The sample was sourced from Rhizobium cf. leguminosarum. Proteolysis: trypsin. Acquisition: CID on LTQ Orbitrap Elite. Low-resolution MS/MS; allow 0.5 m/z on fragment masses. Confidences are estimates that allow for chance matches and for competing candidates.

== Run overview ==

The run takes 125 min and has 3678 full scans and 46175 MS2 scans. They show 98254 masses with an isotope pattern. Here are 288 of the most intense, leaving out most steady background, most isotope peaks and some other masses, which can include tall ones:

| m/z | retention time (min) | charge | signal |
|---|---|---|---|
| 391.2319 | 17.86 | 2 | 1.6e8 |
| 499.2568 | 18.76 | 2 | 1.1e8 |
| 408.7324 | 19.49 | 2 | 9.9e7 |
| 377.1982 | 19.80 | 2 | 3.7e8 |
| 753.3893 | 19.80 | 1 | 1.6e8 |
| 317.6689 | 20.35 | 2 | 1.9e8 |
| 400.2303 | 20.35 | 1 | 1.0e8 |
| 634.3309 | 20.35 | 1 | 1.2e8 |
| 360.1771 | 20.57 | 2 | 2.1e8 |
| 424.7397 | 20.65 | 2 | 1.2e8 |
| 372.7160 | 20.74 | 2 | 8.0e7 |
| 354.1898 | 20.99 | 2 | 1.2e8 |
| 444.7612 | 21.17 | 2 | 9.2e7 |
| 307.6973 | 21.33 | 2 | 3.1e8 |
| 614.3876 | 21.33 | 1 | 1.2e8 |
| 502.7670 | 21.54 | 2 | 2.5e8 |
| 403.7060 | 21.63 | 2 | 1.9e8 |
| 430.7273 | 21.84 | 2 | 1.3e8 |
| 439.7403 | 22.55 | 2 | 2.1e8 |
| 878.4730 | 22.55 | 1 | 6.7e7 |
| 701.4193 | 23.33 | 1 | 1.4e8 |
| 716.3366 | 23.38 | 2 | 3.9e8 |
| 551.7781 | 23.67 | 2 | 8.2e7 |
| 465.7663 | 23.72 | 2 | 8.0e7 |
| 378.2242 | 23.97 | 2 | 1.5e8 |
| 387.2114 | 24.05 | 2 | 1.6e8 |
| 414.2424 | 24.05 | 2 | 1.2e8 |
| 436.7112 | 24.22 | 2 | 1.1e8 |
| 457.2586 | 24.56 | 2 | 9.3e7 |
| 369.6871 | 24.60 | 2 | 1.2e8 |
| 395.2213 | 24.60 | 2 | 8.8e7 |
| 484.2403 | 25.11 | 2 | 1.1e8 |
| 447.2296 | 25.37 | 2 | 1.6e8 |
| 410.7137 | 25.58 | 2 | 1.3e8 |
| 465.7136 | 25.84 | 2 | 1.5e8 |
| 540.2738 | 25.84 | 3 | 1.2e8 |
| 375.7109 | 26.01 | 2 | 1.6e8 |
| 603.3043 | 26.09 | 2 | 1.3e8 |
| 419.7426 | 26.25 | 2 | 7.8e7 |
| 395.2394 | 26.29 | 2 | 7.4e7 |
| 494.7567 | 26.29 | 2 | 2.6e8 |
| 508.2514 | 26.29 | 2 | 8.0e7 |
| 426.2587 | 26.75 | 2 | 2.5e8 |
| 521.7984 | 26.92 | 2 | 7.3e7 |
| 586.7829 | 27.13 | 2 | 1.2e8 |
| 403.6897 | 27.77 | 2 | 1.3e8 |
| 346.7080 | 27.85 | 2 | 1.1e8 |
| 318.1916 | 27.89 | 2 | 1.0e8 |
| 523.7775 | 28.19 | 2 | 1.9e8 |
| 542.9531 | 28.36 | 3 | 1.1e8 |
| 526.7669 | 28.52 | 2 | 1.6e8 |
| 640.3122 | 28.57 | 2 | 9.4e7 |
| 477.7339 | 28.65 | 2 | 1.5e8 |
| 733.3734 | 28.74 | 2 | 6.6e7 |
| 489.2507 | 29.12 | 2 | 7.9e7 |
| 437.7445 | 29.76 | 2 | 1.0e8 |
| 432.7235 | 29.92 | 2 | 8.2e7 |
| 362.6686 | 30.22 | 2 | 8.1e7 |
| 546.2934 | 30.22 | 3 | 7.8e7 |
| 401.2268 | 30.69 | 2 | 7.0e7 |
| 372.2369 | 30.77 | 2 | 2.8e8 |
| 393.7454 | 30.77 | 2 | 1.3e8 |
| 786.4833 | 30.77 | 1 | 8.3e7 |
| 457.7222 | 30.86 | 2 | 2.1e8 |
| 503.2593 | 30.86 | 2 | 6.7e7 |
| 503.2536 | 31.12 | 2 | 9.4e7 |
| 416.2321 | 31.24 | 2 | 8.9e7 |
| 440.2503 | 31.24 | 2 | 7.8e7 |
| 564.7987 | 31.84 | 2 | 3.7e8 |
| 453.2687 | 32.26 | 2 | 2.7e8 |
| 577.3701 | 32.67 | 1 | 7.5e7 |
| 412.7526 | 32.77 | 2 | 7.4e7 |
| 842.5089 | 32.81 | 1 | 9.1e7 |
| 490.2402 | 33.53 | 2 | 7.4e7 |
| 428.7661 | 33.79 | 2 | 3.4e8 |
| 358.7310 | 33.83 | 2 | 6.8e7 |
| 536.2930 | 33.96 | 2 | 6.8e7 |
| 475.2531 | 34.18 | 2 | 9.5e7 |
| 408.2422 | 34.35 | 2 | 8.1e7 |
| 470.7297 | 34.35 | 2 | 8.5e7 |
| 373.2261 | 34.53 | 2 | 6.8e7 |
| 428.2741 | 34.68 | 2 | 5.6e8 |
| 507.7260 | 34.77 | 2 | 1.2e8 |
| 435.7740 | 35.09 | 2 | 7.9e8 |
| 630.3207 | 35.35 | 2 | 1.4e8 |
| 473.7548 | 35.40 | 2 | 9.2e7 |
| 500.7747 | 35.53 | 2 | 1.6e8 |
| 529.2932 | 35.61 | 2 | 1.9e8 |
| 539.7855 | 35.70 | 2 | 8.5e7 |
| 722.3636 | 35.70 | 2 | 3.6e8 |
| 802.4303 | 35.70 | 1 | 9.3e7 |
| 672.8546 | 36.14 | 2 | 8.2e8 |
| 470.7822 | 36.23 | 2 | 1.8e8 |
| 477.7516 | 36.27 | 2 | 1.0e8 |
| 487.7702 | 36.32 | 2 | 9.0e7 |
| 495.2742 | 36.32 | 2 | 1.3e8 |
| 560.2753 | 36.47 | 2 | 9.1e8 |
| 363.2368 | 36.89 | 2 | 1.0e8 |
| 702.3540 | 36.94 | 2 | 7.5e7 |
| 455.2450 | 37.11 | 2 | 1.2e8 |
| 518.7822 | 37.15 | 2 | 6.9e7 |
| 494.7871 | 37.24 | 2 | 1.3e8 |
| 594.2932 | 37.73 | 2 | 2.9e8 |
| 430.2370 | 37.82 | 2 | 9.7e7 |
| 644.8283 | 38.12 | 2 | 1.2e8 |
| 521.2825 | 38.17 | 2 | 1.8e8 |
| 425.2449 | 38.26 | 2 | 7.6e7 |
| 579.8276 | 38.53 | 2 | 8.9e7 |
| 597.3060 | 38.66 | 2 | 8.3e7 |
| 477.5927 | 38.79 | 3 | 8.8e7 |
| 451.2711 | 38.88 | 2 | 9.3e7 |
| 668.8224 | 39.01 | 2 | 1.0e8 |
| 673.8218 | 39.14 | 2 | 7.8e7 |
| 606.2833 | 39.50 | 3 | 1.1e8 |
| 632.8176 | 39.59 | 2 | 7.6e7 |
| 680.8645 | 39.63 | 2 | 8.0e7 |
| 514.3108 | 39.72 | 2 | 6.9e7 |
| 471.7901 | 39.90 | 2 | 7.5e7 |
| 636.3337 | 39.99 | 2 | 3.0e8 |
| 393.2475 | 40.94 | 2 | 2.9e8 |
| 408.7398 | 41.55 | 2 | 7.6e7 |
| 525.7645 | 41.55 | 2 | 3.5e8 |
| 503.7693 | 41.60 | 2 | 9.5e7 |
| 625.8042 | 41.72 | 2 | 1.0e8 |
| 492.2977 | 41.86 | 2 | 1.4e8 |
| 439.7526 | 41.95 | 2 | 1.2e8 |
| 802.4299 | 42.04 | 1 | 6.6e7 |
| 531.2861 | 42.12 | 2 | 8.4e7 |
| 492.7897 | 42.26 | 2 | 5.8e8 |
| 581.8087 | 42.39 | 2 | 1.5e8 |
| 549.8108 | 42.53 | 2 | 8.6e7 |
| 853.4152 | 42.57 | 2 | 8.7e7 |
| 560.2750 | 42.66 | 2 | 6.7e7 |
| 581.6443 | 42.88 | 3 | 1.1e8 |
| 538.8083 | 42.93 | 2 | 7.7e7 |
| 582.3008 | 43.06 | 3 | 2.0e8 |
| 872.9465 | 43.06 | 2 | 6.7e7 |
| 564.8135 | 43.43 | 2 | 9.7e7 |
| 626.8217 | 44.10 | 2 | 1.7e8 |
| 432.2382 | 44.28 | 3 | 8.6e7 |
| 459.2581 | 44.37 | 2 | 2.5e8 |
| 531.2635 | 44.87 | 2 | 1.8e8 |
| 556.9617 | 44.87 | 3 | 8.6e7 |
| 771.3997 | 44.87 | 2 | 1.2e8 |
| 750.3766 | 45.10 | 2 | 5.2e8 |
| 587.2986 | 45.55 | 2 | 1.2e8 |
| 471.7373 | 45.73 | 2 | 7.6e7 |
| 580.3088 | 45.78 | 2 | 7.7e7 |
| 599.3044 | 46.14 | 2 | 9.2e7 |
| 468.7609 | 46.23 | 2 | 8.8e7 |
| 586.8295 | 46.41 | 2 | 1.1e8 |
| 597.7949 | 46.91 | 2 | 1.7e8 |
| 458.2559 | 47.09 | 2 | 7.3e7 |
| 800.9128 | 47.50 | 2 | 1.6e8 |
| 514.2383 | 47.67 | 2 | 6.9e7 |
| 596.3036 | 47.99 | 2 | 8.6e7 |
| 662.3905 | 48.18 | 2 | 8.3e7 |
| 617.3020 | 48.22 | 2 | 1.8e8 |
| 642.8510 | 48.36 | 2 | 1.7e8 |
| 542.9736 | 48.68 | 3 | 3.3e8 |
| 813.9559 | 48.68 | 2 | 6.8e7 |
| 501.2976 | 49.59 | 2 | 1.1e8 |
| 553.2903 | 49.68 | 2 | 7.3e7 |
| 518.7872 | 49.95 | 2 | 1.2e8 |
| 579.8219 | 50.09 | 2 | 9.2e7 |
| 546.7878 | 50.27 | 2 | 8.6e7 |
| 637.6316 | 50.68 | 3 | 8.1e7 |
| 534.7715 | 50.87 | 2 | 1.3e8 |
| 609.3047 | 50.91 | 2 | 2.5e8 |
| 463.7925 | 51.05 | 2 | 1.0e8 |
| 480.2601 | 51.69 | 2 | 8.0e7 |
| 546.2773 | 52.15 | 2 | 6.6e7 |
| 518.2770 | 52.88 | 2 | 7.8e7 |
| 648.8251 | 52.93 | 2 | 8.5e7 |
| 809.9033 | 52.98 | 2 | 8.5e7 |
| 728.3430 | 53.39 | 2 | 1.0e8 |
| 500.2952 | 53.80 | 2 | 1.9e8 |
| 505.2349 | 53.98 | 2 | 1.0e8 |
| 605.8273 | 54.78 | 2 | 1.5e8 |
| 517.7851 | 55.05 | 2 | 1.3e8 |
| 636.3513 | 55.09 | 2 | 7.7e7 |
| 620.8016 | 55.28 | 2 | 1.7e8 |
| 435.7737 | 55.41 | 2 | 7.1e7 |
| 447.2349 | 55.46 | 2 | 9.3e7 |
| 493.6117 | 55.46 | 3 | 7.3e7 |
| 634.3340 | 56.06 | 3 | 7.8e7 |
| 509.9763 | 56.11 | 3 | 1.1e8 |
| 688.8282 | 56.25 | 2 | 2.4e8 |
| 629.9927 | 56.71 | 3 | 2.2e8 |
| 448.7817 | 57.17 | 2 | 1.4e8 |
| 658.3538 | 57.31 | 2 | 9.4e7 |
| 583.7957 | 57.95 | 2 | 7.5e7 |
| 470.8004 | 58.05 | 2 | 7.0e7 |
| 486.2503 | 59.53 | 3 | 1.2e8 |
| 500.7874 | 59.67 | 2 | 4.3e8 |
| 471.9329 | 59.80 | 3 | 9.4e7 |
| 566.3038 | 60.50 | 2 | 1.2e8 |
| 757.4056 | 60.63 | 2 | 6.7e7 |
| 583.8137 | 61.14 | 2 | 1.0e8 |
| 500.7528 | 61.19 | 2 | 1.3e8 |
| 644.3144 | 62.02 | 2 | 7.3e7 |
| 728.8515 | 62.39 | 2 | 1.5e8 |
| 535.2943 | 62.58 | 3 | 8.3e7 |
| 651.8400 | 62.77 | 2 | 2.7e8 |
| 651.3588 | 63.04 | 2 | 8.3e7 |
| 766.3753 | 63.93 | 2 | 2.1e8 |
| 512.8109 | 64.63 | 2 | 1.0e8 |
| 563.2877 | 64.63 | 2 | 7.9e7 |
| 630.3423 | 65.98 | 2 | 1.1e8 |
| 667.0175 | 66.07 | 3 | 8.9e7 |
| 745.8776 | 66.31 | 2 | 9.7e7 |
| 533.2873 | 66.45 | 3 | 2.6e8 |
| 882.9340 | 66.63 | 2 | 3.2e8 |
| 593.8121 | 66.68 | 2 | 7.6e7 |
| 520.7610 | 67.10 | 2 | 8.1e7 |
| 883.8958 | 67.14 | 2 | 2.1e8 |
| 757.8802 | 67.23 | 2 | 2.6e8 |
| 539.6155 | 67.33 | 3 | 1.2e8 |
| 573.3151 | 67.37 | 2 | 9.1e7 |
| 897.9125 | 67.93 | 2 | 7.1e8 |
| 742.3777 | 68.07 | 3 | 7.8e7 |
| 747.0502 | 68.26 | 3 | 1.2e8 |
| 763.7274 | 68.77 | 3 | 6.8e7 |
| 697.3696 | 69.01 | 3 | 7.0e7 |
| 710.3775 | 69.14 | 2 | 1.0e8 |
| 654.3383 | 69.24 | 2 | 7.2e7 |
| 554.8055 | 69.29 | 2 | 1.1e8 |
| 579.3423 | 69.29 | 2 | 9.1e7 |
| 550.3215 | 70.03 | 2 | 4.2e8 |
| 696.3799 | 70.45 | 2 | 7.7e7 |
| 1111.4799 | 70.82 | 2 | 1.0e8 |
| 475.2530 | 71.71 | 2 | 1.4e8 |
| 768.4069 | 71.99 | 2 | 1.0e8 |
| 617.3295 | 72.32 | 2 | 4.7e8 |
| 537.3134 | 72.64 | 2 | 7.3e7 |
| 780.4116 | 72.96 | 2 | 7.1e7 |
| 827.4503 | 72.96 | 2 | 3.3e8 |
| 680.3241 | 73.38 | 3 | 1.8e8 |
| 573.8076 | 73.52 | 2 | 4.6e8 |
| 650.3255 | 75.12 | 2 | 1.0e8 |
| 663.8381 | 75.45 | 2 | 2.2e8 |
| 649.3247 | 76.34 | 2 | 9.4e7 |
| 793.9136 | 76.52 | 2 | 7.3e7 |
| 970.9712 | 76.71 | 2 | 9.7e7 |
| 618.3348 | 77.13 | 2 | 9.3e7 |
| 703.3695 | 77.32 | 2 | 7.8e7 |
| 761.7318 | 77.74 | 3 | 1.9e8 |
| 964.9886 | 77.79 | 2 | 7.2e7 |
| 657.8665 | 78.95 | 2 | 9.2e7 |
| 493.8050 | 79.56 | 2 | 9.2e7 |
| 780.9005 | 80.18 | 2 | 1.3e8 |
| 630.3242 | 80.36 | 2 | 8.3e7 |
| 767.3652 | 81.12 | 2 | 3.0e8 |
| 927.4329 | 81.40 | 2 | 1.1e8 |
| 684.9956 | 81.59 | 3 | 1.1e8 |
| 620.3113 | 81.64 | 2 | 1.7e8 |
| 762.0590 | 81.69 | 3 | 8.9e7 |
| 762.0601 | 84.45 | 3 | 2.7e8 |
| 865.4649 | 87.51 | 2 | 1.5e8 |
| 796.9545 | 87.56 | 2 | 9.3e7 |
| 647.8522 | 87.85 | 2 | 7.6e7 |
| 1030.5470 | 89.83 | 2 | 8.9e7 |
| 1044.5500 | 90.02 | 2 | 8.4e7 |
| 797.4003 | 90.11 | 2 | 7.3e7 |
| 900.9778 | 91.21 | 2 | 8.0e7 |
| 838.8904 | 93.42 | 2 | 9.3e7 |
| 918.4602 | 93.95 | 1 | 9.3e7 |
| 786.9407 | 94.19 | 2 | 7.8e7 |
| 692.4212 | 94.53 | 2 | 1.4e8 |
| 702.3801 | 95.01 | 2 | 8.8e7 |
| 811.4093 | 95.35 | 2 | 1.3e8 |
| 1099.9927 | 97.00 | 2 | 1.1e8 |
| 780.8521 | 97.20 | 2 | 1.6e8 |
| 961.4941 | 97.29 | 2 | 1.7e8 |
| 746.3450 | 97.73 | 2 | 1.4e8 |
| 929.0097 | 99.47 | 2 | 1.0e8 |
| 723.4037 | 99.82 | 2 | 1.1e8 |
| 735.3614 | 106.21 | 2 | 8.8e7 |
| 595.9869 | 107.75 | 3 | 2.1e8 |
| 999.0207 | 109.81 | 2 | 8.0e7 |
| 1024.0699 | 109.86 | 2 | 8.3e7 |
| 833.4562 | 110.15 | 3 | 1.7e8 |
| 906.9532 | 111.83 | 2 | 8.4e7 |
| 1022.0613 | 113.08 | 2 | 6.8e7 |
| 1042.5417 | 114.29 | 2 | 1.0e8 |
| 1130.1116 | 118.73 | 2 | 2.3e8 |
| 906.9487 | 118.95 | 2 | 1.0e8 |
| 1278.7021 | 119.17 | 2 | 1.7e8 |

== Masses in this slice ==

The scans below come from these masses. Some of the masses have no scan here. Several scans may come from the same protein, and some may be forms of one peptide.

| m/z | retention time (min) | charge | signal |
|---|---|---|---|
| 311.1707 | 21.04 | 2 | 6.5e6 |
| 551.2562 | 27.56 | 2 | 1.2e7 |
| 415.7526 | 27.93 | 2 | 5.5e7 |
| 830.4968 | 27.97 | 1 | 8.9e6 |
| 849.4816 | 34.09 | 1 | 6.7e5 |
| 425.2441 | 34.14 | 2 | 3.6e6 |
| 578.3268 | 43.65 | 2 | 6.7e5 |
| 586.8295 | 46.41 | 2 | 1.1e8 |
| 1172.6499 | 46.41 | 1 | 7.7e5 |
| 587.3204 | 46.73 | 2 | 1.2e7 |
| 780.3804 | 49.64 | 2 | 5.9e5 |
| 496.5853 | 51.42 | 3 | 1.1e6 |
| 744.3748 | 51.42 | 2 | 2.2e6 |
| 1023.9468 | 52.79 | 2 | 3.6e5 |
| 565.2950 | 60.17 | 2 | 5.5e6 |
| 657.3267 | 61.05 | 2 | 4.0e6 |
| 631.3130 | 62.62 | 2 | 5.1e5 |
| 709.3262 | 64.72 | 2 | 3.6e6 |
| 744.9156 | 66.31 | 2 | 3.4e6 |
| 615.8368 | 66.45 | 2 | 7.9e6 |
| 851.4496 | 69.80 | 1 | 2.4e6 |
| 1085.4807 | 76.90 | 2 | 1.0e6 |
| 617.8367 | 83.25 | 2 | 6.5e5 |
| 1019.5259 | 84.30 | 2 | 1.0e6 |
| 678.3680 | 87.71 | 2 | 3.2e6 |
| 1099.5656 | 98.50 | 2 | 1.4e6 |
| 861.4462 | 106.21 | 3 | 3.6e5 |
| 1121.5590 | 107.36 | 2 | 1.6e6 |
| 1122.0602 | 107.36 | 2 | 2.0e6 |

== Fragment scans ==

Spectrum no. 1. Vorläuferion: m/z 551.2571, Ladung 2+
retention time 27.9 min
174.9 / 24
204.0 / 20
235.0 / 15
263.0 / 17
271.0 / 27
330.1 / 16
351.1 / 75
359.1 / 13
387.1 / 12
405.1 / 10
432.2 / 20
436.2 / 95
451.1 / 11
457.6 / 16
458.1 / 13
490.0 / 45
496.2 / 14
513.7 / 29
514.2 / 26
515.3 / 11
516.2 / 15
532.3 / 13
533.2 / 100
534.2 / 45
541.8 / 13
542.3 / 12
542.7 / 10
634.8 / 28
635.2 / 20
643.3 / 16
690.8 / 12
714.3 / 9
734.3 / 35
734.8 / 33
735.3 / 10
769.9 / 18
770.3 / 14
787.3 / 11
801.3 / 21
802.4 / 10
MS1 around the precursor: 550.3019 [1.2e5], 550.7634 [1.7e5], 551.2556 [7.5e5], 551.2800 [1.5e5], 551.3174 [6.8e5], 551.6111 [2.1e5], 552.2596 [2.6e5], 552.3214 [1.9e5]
What it could be: no peptide assigned

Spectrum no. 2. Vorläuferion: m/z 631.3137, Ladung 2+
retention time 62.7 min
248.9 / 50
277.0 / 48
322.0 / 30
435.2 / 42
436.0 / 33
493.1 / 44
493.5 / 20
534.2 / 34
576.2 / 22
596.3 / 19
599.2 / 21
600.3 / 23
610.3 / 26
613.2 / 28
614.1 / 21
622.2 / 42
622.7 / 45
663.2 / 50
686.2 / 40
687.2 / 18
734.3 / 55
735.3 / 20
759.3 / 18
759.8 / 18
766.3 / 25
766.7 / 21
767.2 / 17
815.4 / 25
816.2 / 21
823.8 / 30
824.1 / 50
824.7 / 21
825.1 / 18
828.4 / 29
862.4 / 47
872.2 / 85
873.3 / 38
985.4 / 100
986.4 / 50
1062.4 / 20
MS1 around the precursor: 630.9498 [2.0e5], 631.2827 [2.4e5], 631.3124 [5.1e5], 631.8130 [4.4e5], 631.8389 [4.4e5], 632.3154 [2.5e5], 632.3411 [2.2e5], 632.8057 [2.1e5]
What it could be:
1) YLLGESYGGFR: 99%
From: Carboxypeptidase (HLI17_08400, A0A7Y2R2S1, Rhizobium laguerreae)
Interpreted peaks:
248.9 a(2)
277.0 b(2)
322.0 y(2)
493.1 y(9)++
576.2 b(5)
599.2 y(5)
622.2 precursor-H2O++
663.2 b(6)
686.2 y(6)
687.2 y(6) M+1
815.4 y(7)
872.2 y(8)
873.3 y(8) M+1
985.4 y(9)
986.4 y(9) M+1

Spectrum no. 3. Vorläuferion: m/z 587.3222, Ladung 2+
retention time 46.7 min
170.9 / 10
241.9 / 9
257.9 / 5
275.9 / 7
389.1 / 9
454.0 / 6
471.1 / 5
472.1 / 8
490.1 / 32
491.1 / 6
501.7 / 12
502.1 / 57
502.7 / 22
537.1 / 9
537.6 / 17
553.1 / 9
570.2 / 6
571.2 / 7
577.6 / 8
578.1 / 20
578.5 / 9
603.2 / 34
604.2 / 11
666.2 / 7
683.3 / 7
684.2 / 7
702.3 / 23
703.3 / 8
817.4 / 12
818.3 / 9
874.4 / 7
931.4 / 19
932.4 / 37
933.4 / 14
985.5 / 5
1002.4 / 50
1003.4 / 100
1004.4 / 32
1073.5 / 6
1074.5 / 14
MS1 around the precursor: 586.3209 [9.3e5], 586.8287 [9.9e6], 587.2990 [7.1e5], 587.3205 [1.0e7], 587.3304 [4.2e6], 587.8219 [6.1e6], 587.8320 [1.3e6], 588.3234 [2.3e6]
What it could be:
1) VAAN[Deamidated]DVLTIEK: 90%
From: Large ribosomal subunit protein bL21 (rplU, B5ZUD8, Rhizobium leguminosarum)
Interpreted peaks:
170.9 b(2)
241.9 b(3)
257.9 y(2)-H2O
275.9 y(2)
389.1 y(3)
454.0 b(5)-H2O
472.1 b(5)
490.1 y(4)
491.1 y(4) M+1
502.1 y(9)++
537.6 y(10)++
553.1 b(6)-H2O
571.2 b(6)
578.1 precursor-H2O++
603.2 y(5)
604.2 y(5) M+1
666.2 b(7)-H2O
702.3 y(6)
703.3 y(6) M+1
817.4 y(7)
932.4 y(8)
933.4 y(8) M+1
985.5 y(9)-H2O
1003.4 y(9)
1004.4 y(9) M+1
1074.5 y(10)

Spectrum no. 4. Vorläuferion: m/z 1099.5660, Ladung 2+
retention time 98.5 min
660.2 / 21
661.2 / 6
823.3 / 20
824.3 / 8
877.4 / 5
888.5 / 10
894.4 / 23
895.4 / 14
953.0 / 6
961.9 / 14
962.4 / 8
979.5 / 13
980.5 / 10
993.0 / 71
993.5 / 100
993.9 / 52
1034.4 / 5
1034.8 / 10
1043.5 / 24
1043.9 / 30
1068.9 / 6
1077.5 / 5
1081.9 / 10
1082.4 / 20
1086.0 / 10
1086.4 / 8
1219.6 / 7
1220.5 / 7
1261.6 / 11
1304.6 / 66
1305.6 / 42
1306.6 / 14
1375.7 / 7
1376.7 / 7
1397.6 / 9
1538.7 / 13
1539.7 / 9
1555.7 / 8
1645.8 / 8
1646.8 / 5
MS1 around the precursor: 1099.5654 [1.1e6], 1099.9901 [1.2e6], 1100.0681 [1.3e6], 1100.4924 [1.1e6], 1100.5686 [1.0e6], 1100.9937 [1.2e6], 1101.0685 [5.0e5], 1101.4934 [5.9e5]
What it could be:
1) NVPELGGGGLPDIGVYPVMGTR: 90%
From: Oxidoreductase (A4U53_30970, A0A179BFH8, Rhizobium leguminosarum)
Interpreted peaks:
660.2 y(6)
661.2 y(6) M+1
823.3 y(7)
824.3 y(7) M+1
877.4 b(10)-NH3
894.4 b(10)
895.4 b(10) M+1
962.4 y(9)-NH3
979.5 y(9)
980.5 y(9) M+1
993.5 y(20)++
1219.6 b(13)
1220.5 b(13) M+1
1304.6 y(12)
1305.6 y(12) M+1
1375.7 b(15)
1538.7 b(16)
1539.7 b(16) M+1
1645.8 y(17)
1646.8 y(17) M+1

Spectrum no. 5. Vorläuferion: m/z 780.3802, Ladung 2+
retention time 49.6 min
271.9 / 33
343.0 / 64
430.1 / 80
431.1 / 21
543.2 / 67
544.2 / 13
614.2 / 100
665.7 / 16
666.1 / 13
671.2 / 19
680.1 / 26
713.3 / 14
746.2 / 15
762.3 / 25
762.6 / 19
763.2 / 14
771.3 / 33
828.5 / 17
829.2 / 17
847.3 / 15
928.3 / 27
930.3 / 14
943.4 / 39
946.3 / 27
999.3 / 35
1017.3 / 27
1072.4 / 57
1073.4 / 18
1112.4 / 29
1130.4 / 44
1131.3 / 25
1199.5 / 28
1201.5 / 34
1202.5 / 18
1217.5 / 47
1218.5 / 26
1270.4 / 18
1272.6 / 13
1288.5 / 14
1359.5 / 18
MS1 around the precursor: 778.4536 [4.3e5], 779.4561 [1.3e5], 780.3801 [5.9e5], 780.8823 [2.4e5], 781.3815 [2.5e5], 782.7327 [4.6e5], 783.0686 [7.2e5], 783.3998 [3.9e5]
What it could be:
1) SLSAEEDDVALSAPR: 99%
From: ABC transporter ATP-binding protein (A4A59_32375, A0A154IAZ9, Rhizobium leguminosarum)
Interpreted peaks:
271.9 y(2)
343.0 y(3)
430.1 y(4)
431.1 y(4) M+1
543.2 y(5)
544.2 y(5) M+1
614.2 y(6)
671.2 y(13)-H2O++
680.1 y(13)++
713.3 y(7)
771.3 precursor-H2O++
828.5 y(8)
829.2 b(8)-H2O
847.3 b(8)
928.3 b(9)-H2O
943.4 y(9)
946.3 b(9)
999.3 b(10)-H2O
1017.3 b(10)
1072.4 y(10)
1073.4 y(10) M+1
1112.4 b(11)-H2O
1130.4 b(11)
1131.3 b(11) M+1
1199.5 b(12)-H2O
1201.5 y(11)
1202.5 y(11) M+1
1217.5 b(12)
1218.5 b(12) M+1
1270.4 b(13)-H2O
1272.6 y(12)
1288.5 b(13)
1359.5 y(13)

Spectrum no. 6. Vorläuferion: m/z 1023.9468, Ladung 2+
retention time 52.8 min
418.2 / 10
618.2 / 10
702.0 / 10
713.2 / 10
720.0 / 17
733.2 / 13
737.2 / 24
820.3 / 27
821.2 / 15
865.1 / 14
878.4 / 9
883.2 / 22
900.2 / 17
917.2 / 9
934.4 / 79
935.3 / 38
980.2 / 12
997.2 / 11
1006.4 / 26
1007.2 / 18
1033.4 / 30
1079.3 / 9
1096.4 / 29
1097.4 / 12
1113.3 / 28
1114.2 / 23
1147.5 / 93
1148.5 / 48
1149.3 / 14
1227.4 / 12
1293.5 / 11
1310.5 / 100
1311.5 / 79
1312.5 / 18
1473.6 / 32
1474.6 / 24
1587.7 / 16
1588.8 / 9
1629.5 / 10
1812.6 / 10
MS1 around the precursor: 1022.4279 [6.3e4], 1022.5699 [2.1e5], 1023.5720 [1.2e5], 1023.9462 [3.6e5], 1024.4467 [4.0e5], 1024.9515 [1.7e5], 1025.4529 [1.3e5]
What it could be:
1) ADDASNYYNVNSDAESIAK: 99%
From: Carboxypeptidase (HLI17_08400, A0A7Y2R2S1, Rhizobium laguerreae)
Interpreted peaks:
418.2 y(4)
618.2 y(6)
720.0 b(7)-NH3
733.2 y(7)
737.2 b(7)
820.3 y(8)
821.2 y(8) M+1
883.2 b(8)-NH3
900.2 b(8)
917.2 y(9)-NH3
934.4 y(9)
935.3 y(9) M+1
997.2 b(9)-NH3
1033.4 y(10)
1096.4 b(10)-NH3
1097.4 b(10)-NH3 M+1
1113.3 b(10)
1114.2 b(10) M+1
1147.5 y(11)
1148.5 y(11) M+1
1227.4 b(11)
1293.5 y(12)-NH3
1310.5 y(12)
1311.5 y(12) M+1
1473.6 y(13)
1474.6 y(13) M+1
1587.7 y(14)
1588.8 y(14) M+1
1629.5 b(15)
1812.6 b(17)-NH3

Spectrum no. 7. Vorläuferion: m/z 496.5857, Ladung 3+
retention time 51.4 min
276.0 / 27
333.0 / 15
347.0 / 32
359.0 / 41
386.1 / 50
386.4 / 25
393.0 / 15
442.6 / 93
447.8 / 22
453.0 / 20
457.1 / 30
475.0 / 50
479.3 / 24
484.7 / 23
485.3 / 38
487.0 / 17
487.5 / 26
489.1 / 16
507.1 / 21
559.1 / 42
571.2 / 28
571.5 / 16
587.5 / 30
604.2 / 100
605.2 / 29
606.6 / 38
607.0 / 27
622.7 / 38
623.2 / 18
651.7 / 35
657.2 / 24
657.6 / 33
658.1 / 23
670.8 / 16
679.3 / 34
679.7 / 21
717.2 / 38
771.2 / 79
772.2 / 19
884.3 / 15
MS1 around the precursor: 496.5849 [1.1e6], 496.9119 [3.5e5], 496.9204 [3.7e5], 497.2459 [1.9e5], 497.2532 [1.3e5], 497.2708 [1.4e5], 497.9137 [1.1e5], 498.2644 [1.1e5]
What it could be:
1) DRDAEALIEQATR: 99%
From: DUF2076 domain-containing protein (HLI17_18475, A0A7Y2R6G1, Rhizobium laguerreae)
Interpreted peaks:
276.0 y(2)
347.0 y(3)
359.0 a(3) or y(6)++
386.1 b(7)++
442.6 b(8)++
457.1 y(4)-H2O
475.0 y(4)
571.2 b(10)++
604.2 y(5)
605.2 y(5) M+1
606.6 b(11)++
657.6 b(12)++
717.2 y(6)
771.2 b(7)
772.2 b(7) M+1
884.3 b(8)

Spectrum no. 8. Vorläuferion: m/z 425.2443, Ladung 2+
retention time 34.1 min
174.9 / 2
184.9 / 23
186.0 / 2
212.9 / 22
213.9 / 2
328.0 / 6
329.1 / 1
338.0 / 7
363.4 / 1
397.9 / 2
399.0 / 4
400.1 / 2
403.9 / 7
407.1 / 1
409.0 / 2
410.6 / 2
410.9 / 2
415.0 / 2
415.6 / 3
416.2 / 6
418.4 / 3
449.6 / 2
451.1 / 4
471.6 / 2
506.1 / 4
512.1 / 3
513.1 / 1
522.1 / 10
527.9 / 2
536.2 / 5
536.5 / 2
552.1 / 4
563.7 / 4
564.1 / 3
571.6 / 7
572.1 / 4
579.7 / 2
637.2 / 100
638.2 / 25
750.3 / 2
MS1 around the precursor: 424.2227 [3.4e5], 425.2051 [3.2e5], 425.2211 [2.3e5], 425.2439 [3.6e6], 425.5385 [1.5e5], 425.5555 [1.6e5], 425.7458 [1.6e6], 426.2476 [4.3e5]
What it could be:
1) VIDAIYR: 99%
From: Oxidoreductase (A4U53_30970, A0A179BFH8, Rhizobium leguminosarum)
Interpreted peaks:
184.9 a(2)
212.9 b(2)
328.0 b(3)
338.0 y(2)
399.0 b(4)
416.2 precursor-H2O++
451.1 y(3)
512.1 b(5)
513.1 b(5) M+1
522.1 y(4)
637.2 y(5)
638.2 y(5) M+1
750.3 y(6)

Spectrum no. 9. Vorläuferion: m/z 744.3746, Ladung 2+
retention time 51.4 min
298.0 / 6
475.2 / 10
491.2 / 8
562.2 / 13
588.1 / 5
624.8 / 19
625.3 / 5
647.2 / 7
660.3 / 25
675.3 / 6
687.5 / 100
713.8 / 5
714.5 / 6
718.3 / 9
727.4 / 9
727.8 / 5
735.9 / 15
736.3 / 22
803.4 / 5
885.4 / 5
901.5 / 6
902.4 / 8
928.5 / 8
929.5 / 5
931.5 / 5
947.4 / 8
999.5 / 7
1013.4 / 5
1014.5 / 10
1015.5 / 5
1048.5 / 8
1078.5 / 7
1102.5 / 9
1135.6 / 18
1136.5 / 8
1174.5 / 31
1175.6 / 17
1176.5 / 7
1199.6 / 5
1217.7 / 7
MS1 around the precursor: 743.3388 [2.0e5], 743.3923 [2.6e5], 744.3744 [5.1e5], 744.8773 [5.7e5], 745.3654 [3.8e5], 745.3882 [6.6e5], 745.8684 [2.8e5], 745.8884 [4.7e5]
What it could be:
1) DRDAEALIEQATR: 60%
From: DUF2076 domain-containing protein (HLI17_18475, A0A7Y2R6G1, Rhizobium laguerreae), if the peptide is right
Interpreted peaks:
475.2 y(4)
736.3 precursor-NH3++
901.5 y(8)
1013.4 b(9)
1199.6 y(11)-NH3

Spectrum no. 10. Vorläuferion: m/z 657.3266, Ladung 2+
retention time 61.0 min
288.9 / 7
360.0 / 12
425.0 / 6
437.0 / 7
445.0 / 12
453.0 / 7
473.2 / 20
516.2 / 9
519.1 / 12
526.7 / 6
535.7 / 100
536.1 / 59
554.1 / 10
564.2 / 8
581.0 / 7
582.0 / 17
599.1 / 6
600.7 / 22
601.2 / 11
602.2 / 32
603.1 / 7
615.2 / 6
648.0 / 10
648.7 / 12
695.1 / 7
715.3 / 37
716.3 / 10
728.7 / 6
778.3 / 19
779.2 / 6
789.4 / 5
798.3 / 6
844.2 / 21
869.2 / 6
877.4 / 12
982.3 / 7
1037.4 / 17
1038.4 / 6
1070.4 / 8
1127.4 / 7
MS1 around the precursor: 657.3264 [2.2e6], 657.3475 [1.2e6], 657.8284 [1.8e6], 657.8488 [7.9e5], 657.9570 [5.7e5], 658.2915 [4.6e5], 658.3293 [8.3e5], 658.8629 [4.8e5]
What it could be:
1) WGPEEIELANR: 99%
From: Oxidoreductase (A4U53_30970, A0A179BFH8, Rhizobium leguminosarum)
Interpreted peaks:
288.9 y(2)
360.0 y(3)
453.0 b(4)-NH3
473.2 y(4)
526.7 y(9)-H2O++
535.7 y(9)++
564.2 y(10)++
581.0 b(5)-H2O
599.1 b(5)
602.2 y(5)
603.1 y(5) M+1
648.0 precursor-H2O++
715.3 y(6)
716.3 y(6) M+1
844.2 y(7)
1070.4 y(9)
1127.4 y(10)

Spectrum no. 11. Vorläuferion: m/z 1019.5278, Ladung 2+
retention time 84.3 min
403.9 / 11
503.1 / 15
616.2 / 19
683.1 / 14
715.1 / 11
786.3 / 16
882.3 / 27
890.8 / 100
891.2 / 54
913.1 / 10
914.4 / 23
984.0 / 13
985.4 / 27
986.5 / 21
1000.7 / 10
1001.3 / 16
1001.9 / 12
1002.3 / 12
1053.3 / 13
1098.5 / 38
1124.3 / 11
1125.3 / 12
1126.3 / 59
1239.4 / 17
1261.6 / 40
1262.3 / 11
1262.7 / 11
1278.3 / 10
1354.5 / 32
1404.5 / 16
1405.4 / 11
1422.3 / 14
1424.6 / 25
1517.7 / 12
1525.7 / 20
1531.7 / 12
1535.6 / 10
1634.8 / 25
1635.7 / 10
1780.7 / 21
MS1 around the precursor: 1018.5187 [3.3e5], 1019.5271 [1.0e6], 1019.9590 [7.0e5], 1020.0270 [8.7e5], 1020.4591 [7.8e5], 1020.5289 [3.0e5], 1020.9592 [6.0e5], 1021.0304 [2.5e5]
What it could be:
1) EQPSATYYLAQAVIVQEK: 99%
From: DUF2076 domain-containing protein (HLI17_18475, A0A7Y2R6G1, Rhizobium laguerreae)
Interpreted peaks:
403.9 y(3)
503.1 y(4)
616.2 y(5)
715.1 y(6)
786.3 y(7)
890.8 y(16)++
914.4 y(8)
985.4 y(9)
986.5 y(9) M+1
1053.3 b(9)
1098.5 y(10)
1124.3 b(10)
1261.6 y(11)
1404.5 b(13)-H2O
1405.4 b(13)-H2O M+1
1424.6 y(12)
1525.7 y(13)
1535.6 b(14)
1634.8 b(15)
1635.7 b(15) M+1
1780.7 y(16)

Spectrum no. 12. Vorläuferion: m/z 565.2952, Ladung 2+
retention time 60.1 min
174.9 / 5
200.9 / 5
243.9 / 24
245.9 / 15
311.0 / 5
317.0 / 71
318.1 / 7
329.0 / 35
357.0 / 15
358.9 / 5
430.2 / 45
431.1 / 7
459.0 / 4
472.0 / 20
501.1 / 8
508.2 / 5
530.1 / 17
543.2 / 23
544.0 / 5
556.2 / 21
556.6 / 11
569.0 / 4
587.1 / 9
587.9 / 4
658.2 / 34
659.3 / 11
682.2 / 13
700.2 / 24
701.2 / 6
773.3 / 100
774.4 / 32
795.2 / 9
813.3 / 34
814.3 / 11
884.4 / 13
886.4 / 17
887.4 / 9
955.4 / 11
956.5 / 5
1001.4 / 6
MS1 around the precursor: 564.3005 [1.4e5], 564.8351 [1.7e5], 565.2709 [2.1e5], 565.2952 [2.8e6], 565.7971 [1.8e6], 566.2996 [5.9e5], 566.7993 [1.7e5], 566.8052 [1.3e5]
What it could be:
1) AGDIDDLIAAR: 99%
From: Oxidoreductase (A4U53_30970, A0A179BFH8, Rhizobium leguminosarum)
Interpreted peaks:
174.9 y(1)
243.9 b(3)
245.9 y(2)
317.0 y(3)
357.0 b(4)
430.2 y(4)
431.1 y(4) M+1
472.0 b(5)
501.1 y(9)++
530.1 y(10)++
543.2 y(5)
544.0 y(5) M+1
556.2 precursor-H2O++
569.0 b(6)-H2O
587.1 b(6)
587.9 b(6) M+1
658.2 y(6)
659.3 y(6) M+1
682.2 b(7)-H2O
700.2 b(7)
701.2 b(7) M+1
773.3 y(7)
774.4 y(7) M+1
795.2 b(8)-H2O
813.3 b(8)
814.3 b(8) M+1
884.4 b(9)
886.4 y(8)
887.4 y(8) M+1
955.4 b(10)
956.5 b(10) M+1
1001.4 y(9)

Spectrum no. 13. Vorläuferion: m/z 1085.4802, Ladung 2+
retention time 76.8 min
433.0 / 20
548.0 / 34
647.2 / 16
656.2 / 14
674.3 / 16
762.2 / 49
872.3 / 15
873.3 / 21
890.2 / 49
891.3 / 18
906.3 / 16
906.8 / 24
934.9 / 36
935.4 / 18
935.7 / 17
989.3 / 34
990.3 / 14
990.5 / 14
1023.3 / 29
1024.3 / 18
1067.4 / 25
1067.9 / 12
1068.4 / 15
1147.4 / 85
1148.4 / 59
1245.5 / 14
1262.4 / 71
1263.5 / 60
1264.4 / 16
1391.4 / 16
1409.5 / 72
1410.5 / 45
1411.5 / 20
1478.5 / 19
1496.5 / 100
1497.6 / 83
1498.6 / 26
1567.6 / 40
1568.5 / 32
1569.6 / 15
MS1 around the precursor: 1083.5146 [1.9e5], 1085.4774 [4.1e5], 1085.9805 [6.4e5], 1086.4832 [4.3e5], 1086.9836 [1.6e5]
What it could be: no peptide assigned

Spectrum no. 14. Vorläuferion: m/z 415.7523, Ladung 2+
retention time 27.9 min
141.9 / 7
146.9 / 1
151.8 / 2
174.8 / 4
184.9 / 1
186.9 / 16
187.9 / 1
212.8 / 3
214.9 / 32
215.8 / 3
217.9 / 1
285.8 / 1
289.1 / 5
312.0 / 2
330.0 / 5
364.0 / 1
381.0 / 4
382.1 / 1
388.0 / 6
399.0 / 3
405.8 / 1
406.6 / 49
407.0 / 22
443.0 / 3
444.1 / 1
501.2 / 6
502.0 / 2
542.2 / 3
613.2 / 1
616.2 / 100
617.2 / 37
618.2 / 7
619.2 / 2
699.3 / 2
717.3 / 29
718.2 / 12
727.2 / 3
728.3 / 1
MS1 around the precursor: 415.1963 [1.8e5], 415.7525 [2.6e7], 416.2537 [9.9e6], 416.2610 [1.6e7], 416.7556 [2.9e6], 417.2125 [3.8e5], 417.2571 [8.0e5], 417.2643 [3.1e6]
What it could be:
1) ITDIVAAK: 90%
2) LTDLVAAK: 10%
From: Large ribosomal subunit protein bL21 (rplU, B5ZUD8, Rhizobium leguminosarum)
Interpreted peaks for the first candidate:
186.9 a(2)
214.9 b(2)
289.1 y(3)
312.0 b(3)-H2O
330.0 b(3)
388.0 y(4)
406.6 precursor-H2O++
443.0 b(4)
501.2 y(5)
502.0 y(5) M+1
542.2 b(5)
613.2 b(6)
616.2 y(6)
617.2 y(6) M+1
699.3 y(7)-H2O
717.3 y(7)
718.2 y(7) M+1

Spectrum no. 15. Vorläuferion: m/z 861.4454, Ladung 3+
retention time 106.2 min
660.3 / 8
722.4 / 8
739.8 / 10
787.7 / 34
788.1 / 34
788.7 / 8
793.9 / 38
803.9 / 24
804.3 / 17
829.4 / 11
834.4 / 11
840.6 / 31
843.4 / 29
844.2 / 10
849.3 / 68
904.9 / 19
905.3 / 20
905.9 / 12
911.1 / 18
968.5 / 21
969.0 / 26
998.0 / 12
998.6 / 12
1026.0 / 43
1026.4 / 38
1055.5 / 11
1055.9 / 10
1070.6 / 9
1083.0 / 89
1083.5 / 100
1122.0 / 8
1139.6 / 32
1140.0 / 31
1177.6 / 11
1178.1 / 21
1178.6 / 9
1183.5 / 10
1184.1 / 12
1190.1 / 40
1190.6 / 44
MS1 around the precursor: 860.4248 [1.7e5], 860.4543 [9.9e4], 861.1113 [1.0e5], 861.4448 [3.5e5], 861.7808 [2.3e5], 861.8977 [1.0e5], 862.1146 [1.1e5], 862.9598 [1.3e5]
What it could be: no confident match

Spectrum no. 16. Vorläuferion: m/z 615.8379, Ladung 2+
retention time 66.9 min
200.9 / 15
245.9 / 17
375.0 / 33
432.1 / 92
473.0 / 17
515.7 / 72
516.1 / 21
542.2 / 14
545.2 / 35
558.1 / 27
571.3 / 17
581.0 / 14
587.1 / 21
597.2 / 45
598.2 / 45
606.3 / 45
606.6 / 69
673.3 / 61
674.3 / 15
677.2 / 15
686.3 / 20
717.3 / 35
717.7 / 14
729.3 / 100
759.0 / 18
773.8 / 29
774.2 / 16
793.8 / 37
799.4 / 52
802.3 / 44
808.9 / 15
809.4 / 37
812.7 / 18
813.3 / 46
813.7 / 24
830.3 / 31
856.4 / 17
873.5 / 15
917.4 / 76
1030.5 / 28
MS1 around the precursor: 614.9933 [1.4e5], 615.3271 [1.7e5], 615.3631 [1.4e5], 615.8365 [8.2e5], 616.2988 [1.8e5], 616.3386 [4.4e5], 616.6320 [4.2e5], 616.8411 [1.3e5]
What it could be:
1) SLIDEGAIGSLR: 99%
From: Oxidoreductase (A4U53_30970, A0A179BFH8, Rhizobium leguminosarum)
Interpreted peaks:
200.9 b(2)
375.0 y(3)
432.1 y(4)
515.7 y(10)++
545.2 y(5)
558.1 b(5)
606.6 precursor-H2O++
673.3 y(7)
674.3 y(7) M+1
686.3 b(7)
799.4 b(8)
802.3 y(8)
856.4 b(9)
917.4 y(9)
1030.5 y(10)

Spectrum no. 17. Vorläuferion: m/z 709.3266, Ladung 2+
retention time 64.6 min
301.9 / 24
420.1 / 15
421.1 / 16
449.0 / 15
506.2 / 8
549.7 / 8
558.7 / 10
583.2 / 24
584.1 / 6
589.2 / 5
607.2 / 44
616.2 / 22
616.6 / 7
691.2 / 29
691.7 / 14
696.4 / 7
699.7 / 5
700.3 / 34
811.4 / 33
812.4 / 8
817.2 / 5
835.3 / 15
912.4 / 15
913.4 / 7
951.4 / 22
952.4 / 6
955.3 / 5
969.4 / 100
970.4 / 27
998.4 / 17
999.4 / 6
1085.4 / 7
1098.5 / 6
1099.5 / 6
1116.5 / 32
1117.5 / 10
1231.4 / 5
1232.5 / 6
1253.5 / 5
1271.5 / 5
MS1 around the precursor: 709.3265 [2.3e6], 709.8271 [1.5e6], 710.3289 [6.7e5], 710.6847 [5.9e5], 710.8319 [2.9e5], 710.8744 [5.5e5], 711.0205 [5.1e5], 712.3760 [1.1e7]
What it could be:
1) DADFGTDIYSSVK: 99%
From: Oxidoreductase (A4U53_30970, A0A179BFH8, Rhizobium leguminosarum)
Interpreted peaks:
301.9 b(3)
420.1 y(4)
421.1 a(4)
449.0 b(4)
506.2 b(5)
549.7 y(10)-H2O++
558.7 y(10)++
583.2 y(5)
584.1 y(5) M+1
589.2 b(6)-H2O
607.2 b(6)
616.2 y(11)++
696.4 y(6)
700.3 precursor-H2O++
811.4 y(7)
812.4 y(7) M+1
817.2 b(8)-H2O
835.3 b(8)
912.4 y(8)
913.4 y(8) M+1
951.4 y(9)-H2O
969.4 y(9)
970.4 y(9) M+1
998.4 b(9)
999.4 b(9) M+1
1085.4 b(10)
1098.5 y(10)-H2O
1116.5 y(10)
1117.5 y(10) M+1
1231.4 y(11)
1253.5 b(12)-H2O
1271.5 b(12)

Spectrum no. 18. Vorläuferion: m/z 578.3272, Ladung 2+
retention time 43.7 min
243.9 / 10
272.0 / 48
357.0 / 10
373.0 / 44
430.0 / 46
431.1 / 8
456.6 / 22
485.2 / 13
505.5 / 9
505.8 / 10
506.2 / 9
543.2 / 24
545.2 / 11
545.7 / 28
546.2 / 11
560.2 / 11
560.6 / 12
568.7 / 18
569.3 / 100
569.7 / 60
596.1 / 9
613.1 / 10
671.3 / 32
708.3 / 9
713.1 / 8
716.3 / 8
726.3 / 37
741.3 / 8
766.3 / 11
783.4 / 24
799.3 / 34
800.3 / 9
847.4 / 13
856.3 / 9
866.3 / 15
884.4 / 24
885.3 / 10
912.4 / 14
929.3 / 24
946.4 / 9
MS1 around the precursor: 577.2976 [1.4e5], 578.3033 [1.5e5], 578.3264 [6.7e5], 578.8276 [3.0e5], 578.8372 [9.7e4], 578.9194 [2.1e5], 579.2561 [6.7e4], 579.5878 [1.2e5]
What it could be:
1) SGVLQQLGTPR: 99%
From: ABC transporter ATP-binding protein (A4A59_32375, A0A154IAZ9, Rhizobium leguminosarum)
Interpreted peaks:
243.9 b(3)
272.0 y(2)
357.0 b(4)
373.0 y(3)
430.0 y(4)
431.1 y(4) M+1
456.6 y(8)++
485.2 b(5)
506.2 y(9)++
543.2 y(5)
569.3 precursor-H2O++
613.1 b(6)
671.3 y(6)
708.3 b(7)-H2O
726.3 b(7)
766.3 b(8)-NH3
783.4 b(8)
799.3 y(7)
800.3 y(7) M+1
866.3 b(9)-H2O
884.4 b(9)
885.3 b(9) M+1
912.4 y(8)

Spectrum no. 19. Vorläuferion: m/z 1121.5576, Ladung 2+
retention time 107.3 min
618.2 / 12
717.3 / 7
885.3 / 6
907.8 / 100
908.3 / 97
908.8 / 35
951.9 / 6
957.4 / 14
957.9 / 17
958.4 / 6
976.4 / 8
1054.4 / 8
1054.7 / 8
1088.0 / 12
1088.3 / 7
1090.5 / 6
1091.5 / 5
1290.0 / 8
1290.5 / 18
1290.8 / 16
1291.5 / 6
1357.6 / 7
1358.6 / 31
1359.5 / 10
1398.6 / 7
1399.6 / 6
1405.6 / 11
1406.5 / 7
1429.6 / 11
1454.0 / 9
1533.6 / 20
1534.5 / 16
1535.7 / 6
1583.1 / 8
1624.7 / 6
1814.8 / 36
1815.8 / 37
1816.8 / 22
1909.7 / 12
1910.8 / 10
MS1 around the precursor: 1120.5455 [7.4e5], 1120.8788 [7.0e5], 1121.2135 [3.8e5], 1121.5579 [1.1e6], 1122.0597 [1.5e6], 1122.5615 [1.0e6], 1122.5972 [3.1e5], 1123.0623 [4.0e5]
What it could be:
1) DNVVPAIQDAENC[Carbamidomethyl]VVTAIASR: 99%
From: Oxidoreductase (A4U53_30970, A0A179BFH8, Rhizobium leguminosarum)
Interpreted peaks:
618.2 y(6)
717.3 y(7)
907.8 y(17)++
957.9 y(18)++
976.4 y(9)
1090.5 y(10)
1091.5 y(10) M+1
1290.5 y(12)
1398.6 a(13)
1405.6 y(13)
1406.5 y(13) M+1
1533.6 y(14)
1534.5 y(14) M+1
1624.7 b(15)
1814.8 y(17)
1815.8 y(17) M+1
1909.7 b(18)
1910.8 b(18) M+1

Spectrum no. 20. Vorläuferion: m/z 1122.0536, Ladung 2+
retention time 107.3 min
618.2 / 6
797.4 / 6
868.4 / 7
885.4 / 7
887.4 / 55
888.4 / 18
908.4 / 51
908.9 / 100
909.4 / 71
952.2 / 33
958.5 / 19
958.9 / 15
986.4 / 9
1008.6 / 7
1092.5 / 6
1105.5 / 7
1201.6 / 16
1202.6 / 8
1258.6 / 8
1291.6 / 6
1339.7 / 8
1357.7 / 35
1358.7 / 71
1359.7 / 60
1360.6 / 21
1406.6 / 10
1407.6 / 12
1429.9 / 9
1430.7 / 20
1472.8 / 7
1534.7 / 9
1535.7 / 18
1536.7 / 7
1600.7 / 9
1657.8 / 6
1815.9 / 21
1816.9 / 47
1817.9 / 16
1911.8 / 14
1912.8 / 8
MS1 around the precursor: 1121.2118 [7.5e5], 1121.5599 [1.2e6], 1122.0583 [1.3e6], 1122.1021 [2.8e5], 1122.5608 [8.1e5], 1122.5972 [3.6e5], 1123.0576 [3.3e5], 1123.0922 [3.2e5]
What it could be:
1) DNVVPAIQDAEN[Deamidated]C[Carbamidomethyl]VVTAIASR: 60%
From: Oxidoreductase (A4U53_30970, A0A179BFH8, Rhizobium leguminosarum), if the peptide is right
Interpreted peaks:
618.2 y(6)
908.9 y(17)++
952.2 b(9)
958.5 y(9)-H2O or y(18)++
1291.6 y(12)
1406.6 y(13)
1534.7 y(14)
1815.9 y(17)

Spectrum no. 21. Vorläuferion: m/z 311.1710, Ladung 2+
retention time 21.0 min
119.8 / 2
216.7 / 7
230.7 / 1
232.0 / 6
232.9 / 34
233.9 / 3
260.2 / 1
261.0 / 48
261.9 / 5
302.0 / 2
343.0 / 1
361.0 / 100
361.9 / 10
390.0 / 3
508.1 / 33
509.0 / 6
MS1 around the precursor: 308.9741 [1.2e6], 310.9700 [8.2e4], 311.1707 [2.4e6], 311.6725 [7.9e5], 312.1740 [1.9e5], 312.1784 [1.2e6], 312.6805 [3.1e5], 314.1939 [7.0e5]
What it could be: not identified

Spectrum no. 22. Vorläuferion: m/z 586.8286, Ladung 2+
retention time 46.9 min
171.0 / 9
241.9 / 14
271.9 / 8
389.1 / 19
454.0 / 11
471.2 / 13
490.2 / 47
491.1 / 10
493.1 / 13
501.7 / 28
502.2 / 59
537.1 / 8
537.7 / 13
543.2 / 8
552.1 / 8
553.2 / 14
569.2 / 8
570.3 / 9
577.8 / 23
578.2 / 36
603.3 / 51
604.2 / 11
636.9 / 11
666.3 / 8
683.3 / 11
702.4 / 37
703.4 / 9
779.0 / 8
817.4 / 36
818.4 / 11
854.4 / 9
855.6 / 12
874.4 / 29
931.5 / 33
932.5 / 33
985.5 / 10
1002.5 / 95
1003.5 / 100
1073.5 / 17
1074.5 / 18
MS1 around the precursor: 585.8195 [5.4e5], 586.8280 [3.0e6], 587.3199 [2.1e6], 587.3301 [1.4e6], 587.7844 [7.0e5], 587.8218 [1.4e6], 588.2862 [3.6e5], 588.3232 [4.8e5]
Against scan 3, the neutral mass is about 0.99 Da lighter. The peaks in common include scan 3's b(2), b(3), y(3), y(4), y(5), y(6), y(7) and y(9)++.
What it could be:
1) VAANDVLTIEK: 99%
From: Large ribosomal subunit protein bL21 (rplU, B5ZUD8, Rhizobium leguminosarum)
Interpreted peaks:
171.0 b(2)
241.9 b(3)
389.1 y(3)
454.0 b(5)-NH3
471.2 b(5)
490.2 y(4)
491.1 y(4) M+1
502.2 y(9)++
553.2 b(6)-NH3
570.3 b(6)
578.2 precursor-H2O++
603.3 y(5)
604.2 y(5) M+1
666.3 b(7)-NH3
683.3 b(7)
702.4 y(6)
703.4 y(6) M+1
817.4 y(7)
818.4 y(7) M+1
931.5 y(8)
985.5 y(9)-NH3
1002.5 y(9)
1073.5 y(10)

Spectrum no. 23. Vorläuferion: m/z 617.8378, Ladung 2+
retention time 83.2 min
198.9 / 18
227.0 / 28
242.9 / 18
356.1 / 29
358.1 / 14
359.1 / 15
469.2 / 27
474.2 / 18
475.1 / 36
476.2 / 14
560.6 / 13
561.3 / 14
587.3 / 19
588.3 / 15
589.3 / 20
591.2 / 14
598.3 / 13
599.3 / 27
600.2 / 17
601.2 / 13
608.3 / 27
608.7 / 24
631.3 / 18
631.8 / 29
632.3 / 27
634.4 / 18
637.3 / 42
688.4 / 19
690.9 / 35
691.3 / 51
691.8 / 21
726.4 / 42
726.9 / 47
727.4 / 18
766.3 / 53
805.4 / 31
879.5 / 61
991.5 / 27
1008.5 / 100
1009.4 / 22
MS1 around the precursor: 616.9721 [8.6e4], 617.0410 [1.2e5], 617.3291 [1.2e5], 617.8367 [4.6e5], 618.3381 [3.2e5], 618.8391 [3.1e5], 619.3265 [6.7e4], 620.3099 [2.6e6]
What it could be:
1) LLELEDYLAR: 99%
From: ABC transporter ATP-binding protein (A4A59_32375, A0A154IAZ9, Rhizobium leguminosarum)
Interpreted peaks:
198.9 a(2)
227.0 b(2)
356.1 b(3)
359.1 y(3)
469.2 b(4)
561.3 y(9)++
598.3 b(5)
608.7 precursor-H2O++
637.3 y(5)
766.3 y(6)
879.5 y(7)
1008.5 y(8)
1009.4 y(8) M+1

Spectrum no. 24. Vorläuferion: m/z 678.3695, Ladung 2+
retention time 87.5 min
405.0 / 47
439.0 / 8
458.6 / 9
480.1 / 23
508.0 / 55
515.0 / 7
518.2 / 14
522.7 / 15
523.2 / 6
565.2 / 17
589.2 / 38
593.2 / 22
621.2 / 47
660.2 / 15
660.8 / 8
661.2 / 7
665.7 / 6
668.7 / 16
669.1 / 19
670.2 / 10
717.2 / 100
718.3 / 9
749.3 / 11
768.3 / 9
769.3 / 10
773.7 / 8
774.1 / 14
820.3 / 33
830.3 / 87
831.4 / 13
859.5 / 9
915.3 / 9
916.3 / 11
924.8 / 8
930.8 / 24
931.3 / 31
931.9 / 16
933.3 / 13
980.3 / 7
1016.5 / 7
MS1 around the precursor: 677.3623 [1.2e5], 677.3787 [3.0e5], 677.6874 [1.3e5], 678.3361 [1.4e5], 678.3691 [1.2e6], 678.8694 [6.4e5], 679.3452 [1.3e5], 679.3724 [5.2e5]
What it could be:
1) EPLWIQAITER: 99%
From: Oxidoreductase (A4U53_30970, A0A179BFH8, Rhizobium leguminosarum)
Interpreted peaks:
405.0 y(3)
508.0 b(4)-H2O
518.2 y(4)
565.2 y(9)++
589.2 y(5)
621.2 b(5)-H2O
669.1 precursor-H2O++
717.2 y(6)
718.3 y(6) M+1
749.3 b(6)-H2O
820.3 b(7)-H2O
830.3 y(7)
831.4 y(7) M+1
933.3 b(8)-H2O
1016.5 y(8)

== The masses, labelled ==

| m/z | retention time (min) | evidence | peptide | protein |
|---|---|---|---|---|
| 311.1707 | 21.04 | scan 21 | unknown | - |
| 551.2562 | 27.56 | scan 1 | unknown | - |
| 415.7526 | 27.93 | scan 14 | ITDIVAAK | rplU |
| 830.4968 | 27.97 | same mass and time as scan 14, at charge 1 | ITDIVAAK | rplU |
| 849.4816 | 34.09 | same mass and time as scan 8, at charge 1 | VIDAIYR | Oxidoreductase (A0A179BFH8) |
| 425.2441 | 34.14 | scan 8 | VIDAIYR | Oxidoreductase (A0A179BFH8) |
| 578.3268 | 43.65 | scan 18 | SGVLQQLGTPR | ABC transporter ATP-binding protein (A0A154IAZ9) |
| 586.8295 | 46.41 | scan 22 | VAANDVLTIEK | rplU |
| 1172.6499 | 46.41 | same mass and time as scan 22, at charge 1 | VAANDVLTIEK | rplU |
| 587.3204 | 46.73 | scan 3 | VAAN[Deamidated]DVLTIEK | rplU |
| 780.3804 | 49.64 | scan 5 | SLSAEEDDVALSAPR | ABC transporter ATP-binding protein (A0A154IAZ9) |
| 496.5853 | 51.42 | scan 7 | DRDAEALIEQATR | DUF2076 domain-containing protein (A0A7Y2R6G1) |
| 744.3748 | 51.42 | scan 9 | DRDAEALIEQATR (uncertain) | DUF2076 domain-containing protein (A0A7Y2R6G1), if the peptide is right |
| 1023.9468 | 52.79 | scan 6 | ADDASNYYNVNSDAESIAK | Carboxypeptidase (A0A7Y2R2S1) |
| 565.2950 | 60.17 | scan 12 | AGDIDDLIAAR | Oxidoreductase (A0A179BFH8) |
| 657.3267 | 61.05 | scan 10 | WGPEEIELANR | Oxidoreductase (A0A179BFH8) |
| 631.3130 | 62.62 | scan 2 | YLLGESYGGFR | Carboxypeptidase (A0A7Y2R2S1) |
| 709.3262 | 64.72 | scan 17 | DADFGTDIYSSVK | Oxidoreductase (A0A179BFH8) |
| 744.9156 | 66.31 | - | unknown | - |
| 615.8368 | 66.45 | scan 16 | SLIDEGAIGSLR | Oxidoreductase (A0A179BFH8) |
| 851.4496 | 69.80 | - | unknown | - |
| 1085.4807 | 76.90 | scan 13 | unknown | - |
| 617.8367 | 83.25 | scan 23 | LLELEDYLAR | ABC transporter ATP-binding protein (A0A154IAZ9) |
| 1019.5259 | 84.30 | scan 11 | EQPSATYYLAQAVIVQEK | DUF2076 domain-containing protein (A0A7Y2R6G1) |
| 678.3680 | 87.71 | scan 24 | EPLWIQAITER | Oxidoreductase (A0A179BFH8) |
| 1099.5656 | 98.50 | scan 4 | NVPELGGGGLPDIGVYPVMGTR | Oxidoreductase (A0A179BFH8) |
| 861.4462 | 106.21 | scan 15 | unknown | - |
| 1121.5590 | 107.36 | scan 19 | DNVVPAIQDAENC[Carbamidomethyl]VVTAIASR | Oxidoreductase (A0A179BFH8) |
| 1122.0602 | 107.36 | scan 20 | DNVVPAIQDAEN[Deamidated]C[Carbamidomethyl]VVTAIASR (uncertain) | Oxidoreductase (A0A179BFH8), if the peptide is right |

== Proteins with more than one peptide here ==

- Scans 2 and 6: 2 peptides of Carboxypeptidase (HLI17_08400, A0A7Y2R2S1, Rhizobium laguerreae). These scans cover residues 168-186 and 203-213 of its 510 residues.
- Scans 3, 14 and 22: 2 peptides of Large ribosomal subunit protein bL21 (rplU, B5ZUD8, Rhizobium leguminosarum). These scans cover residues 14-24 and 98-105 of its 105 residues.
- Scans 4, 8, 10, 12, 16, 17, 19 and 24: 8 peptides of Oxidoreductase (A4U53_30970, A0A179BFH8, Rhizobium leguminosarum). These scans cover residues 15-35, 101-111, 135-146, 164-185, 191-214, 256-266 and 312-318 of its 328 residues. Scan 20 may belong here too.
- Scans 5, 18 and 23: 3 peptides of ABC transporter ATP-binding protein (A4A59_32375, A0A154IAZ9, Rhizobium leguminosarum). These scans cover residues 121-130, 210-220 and 329-343 of its 382 residues.
- Scans 7 and 11: 2 peptides of DUF2076 domain-containing protein (HLI17_18475, A0A7Y2R6G1, Rhizobium laguerreae). These scans cover residues 25-55 of its 258 residues. Scan 9 may belong here too.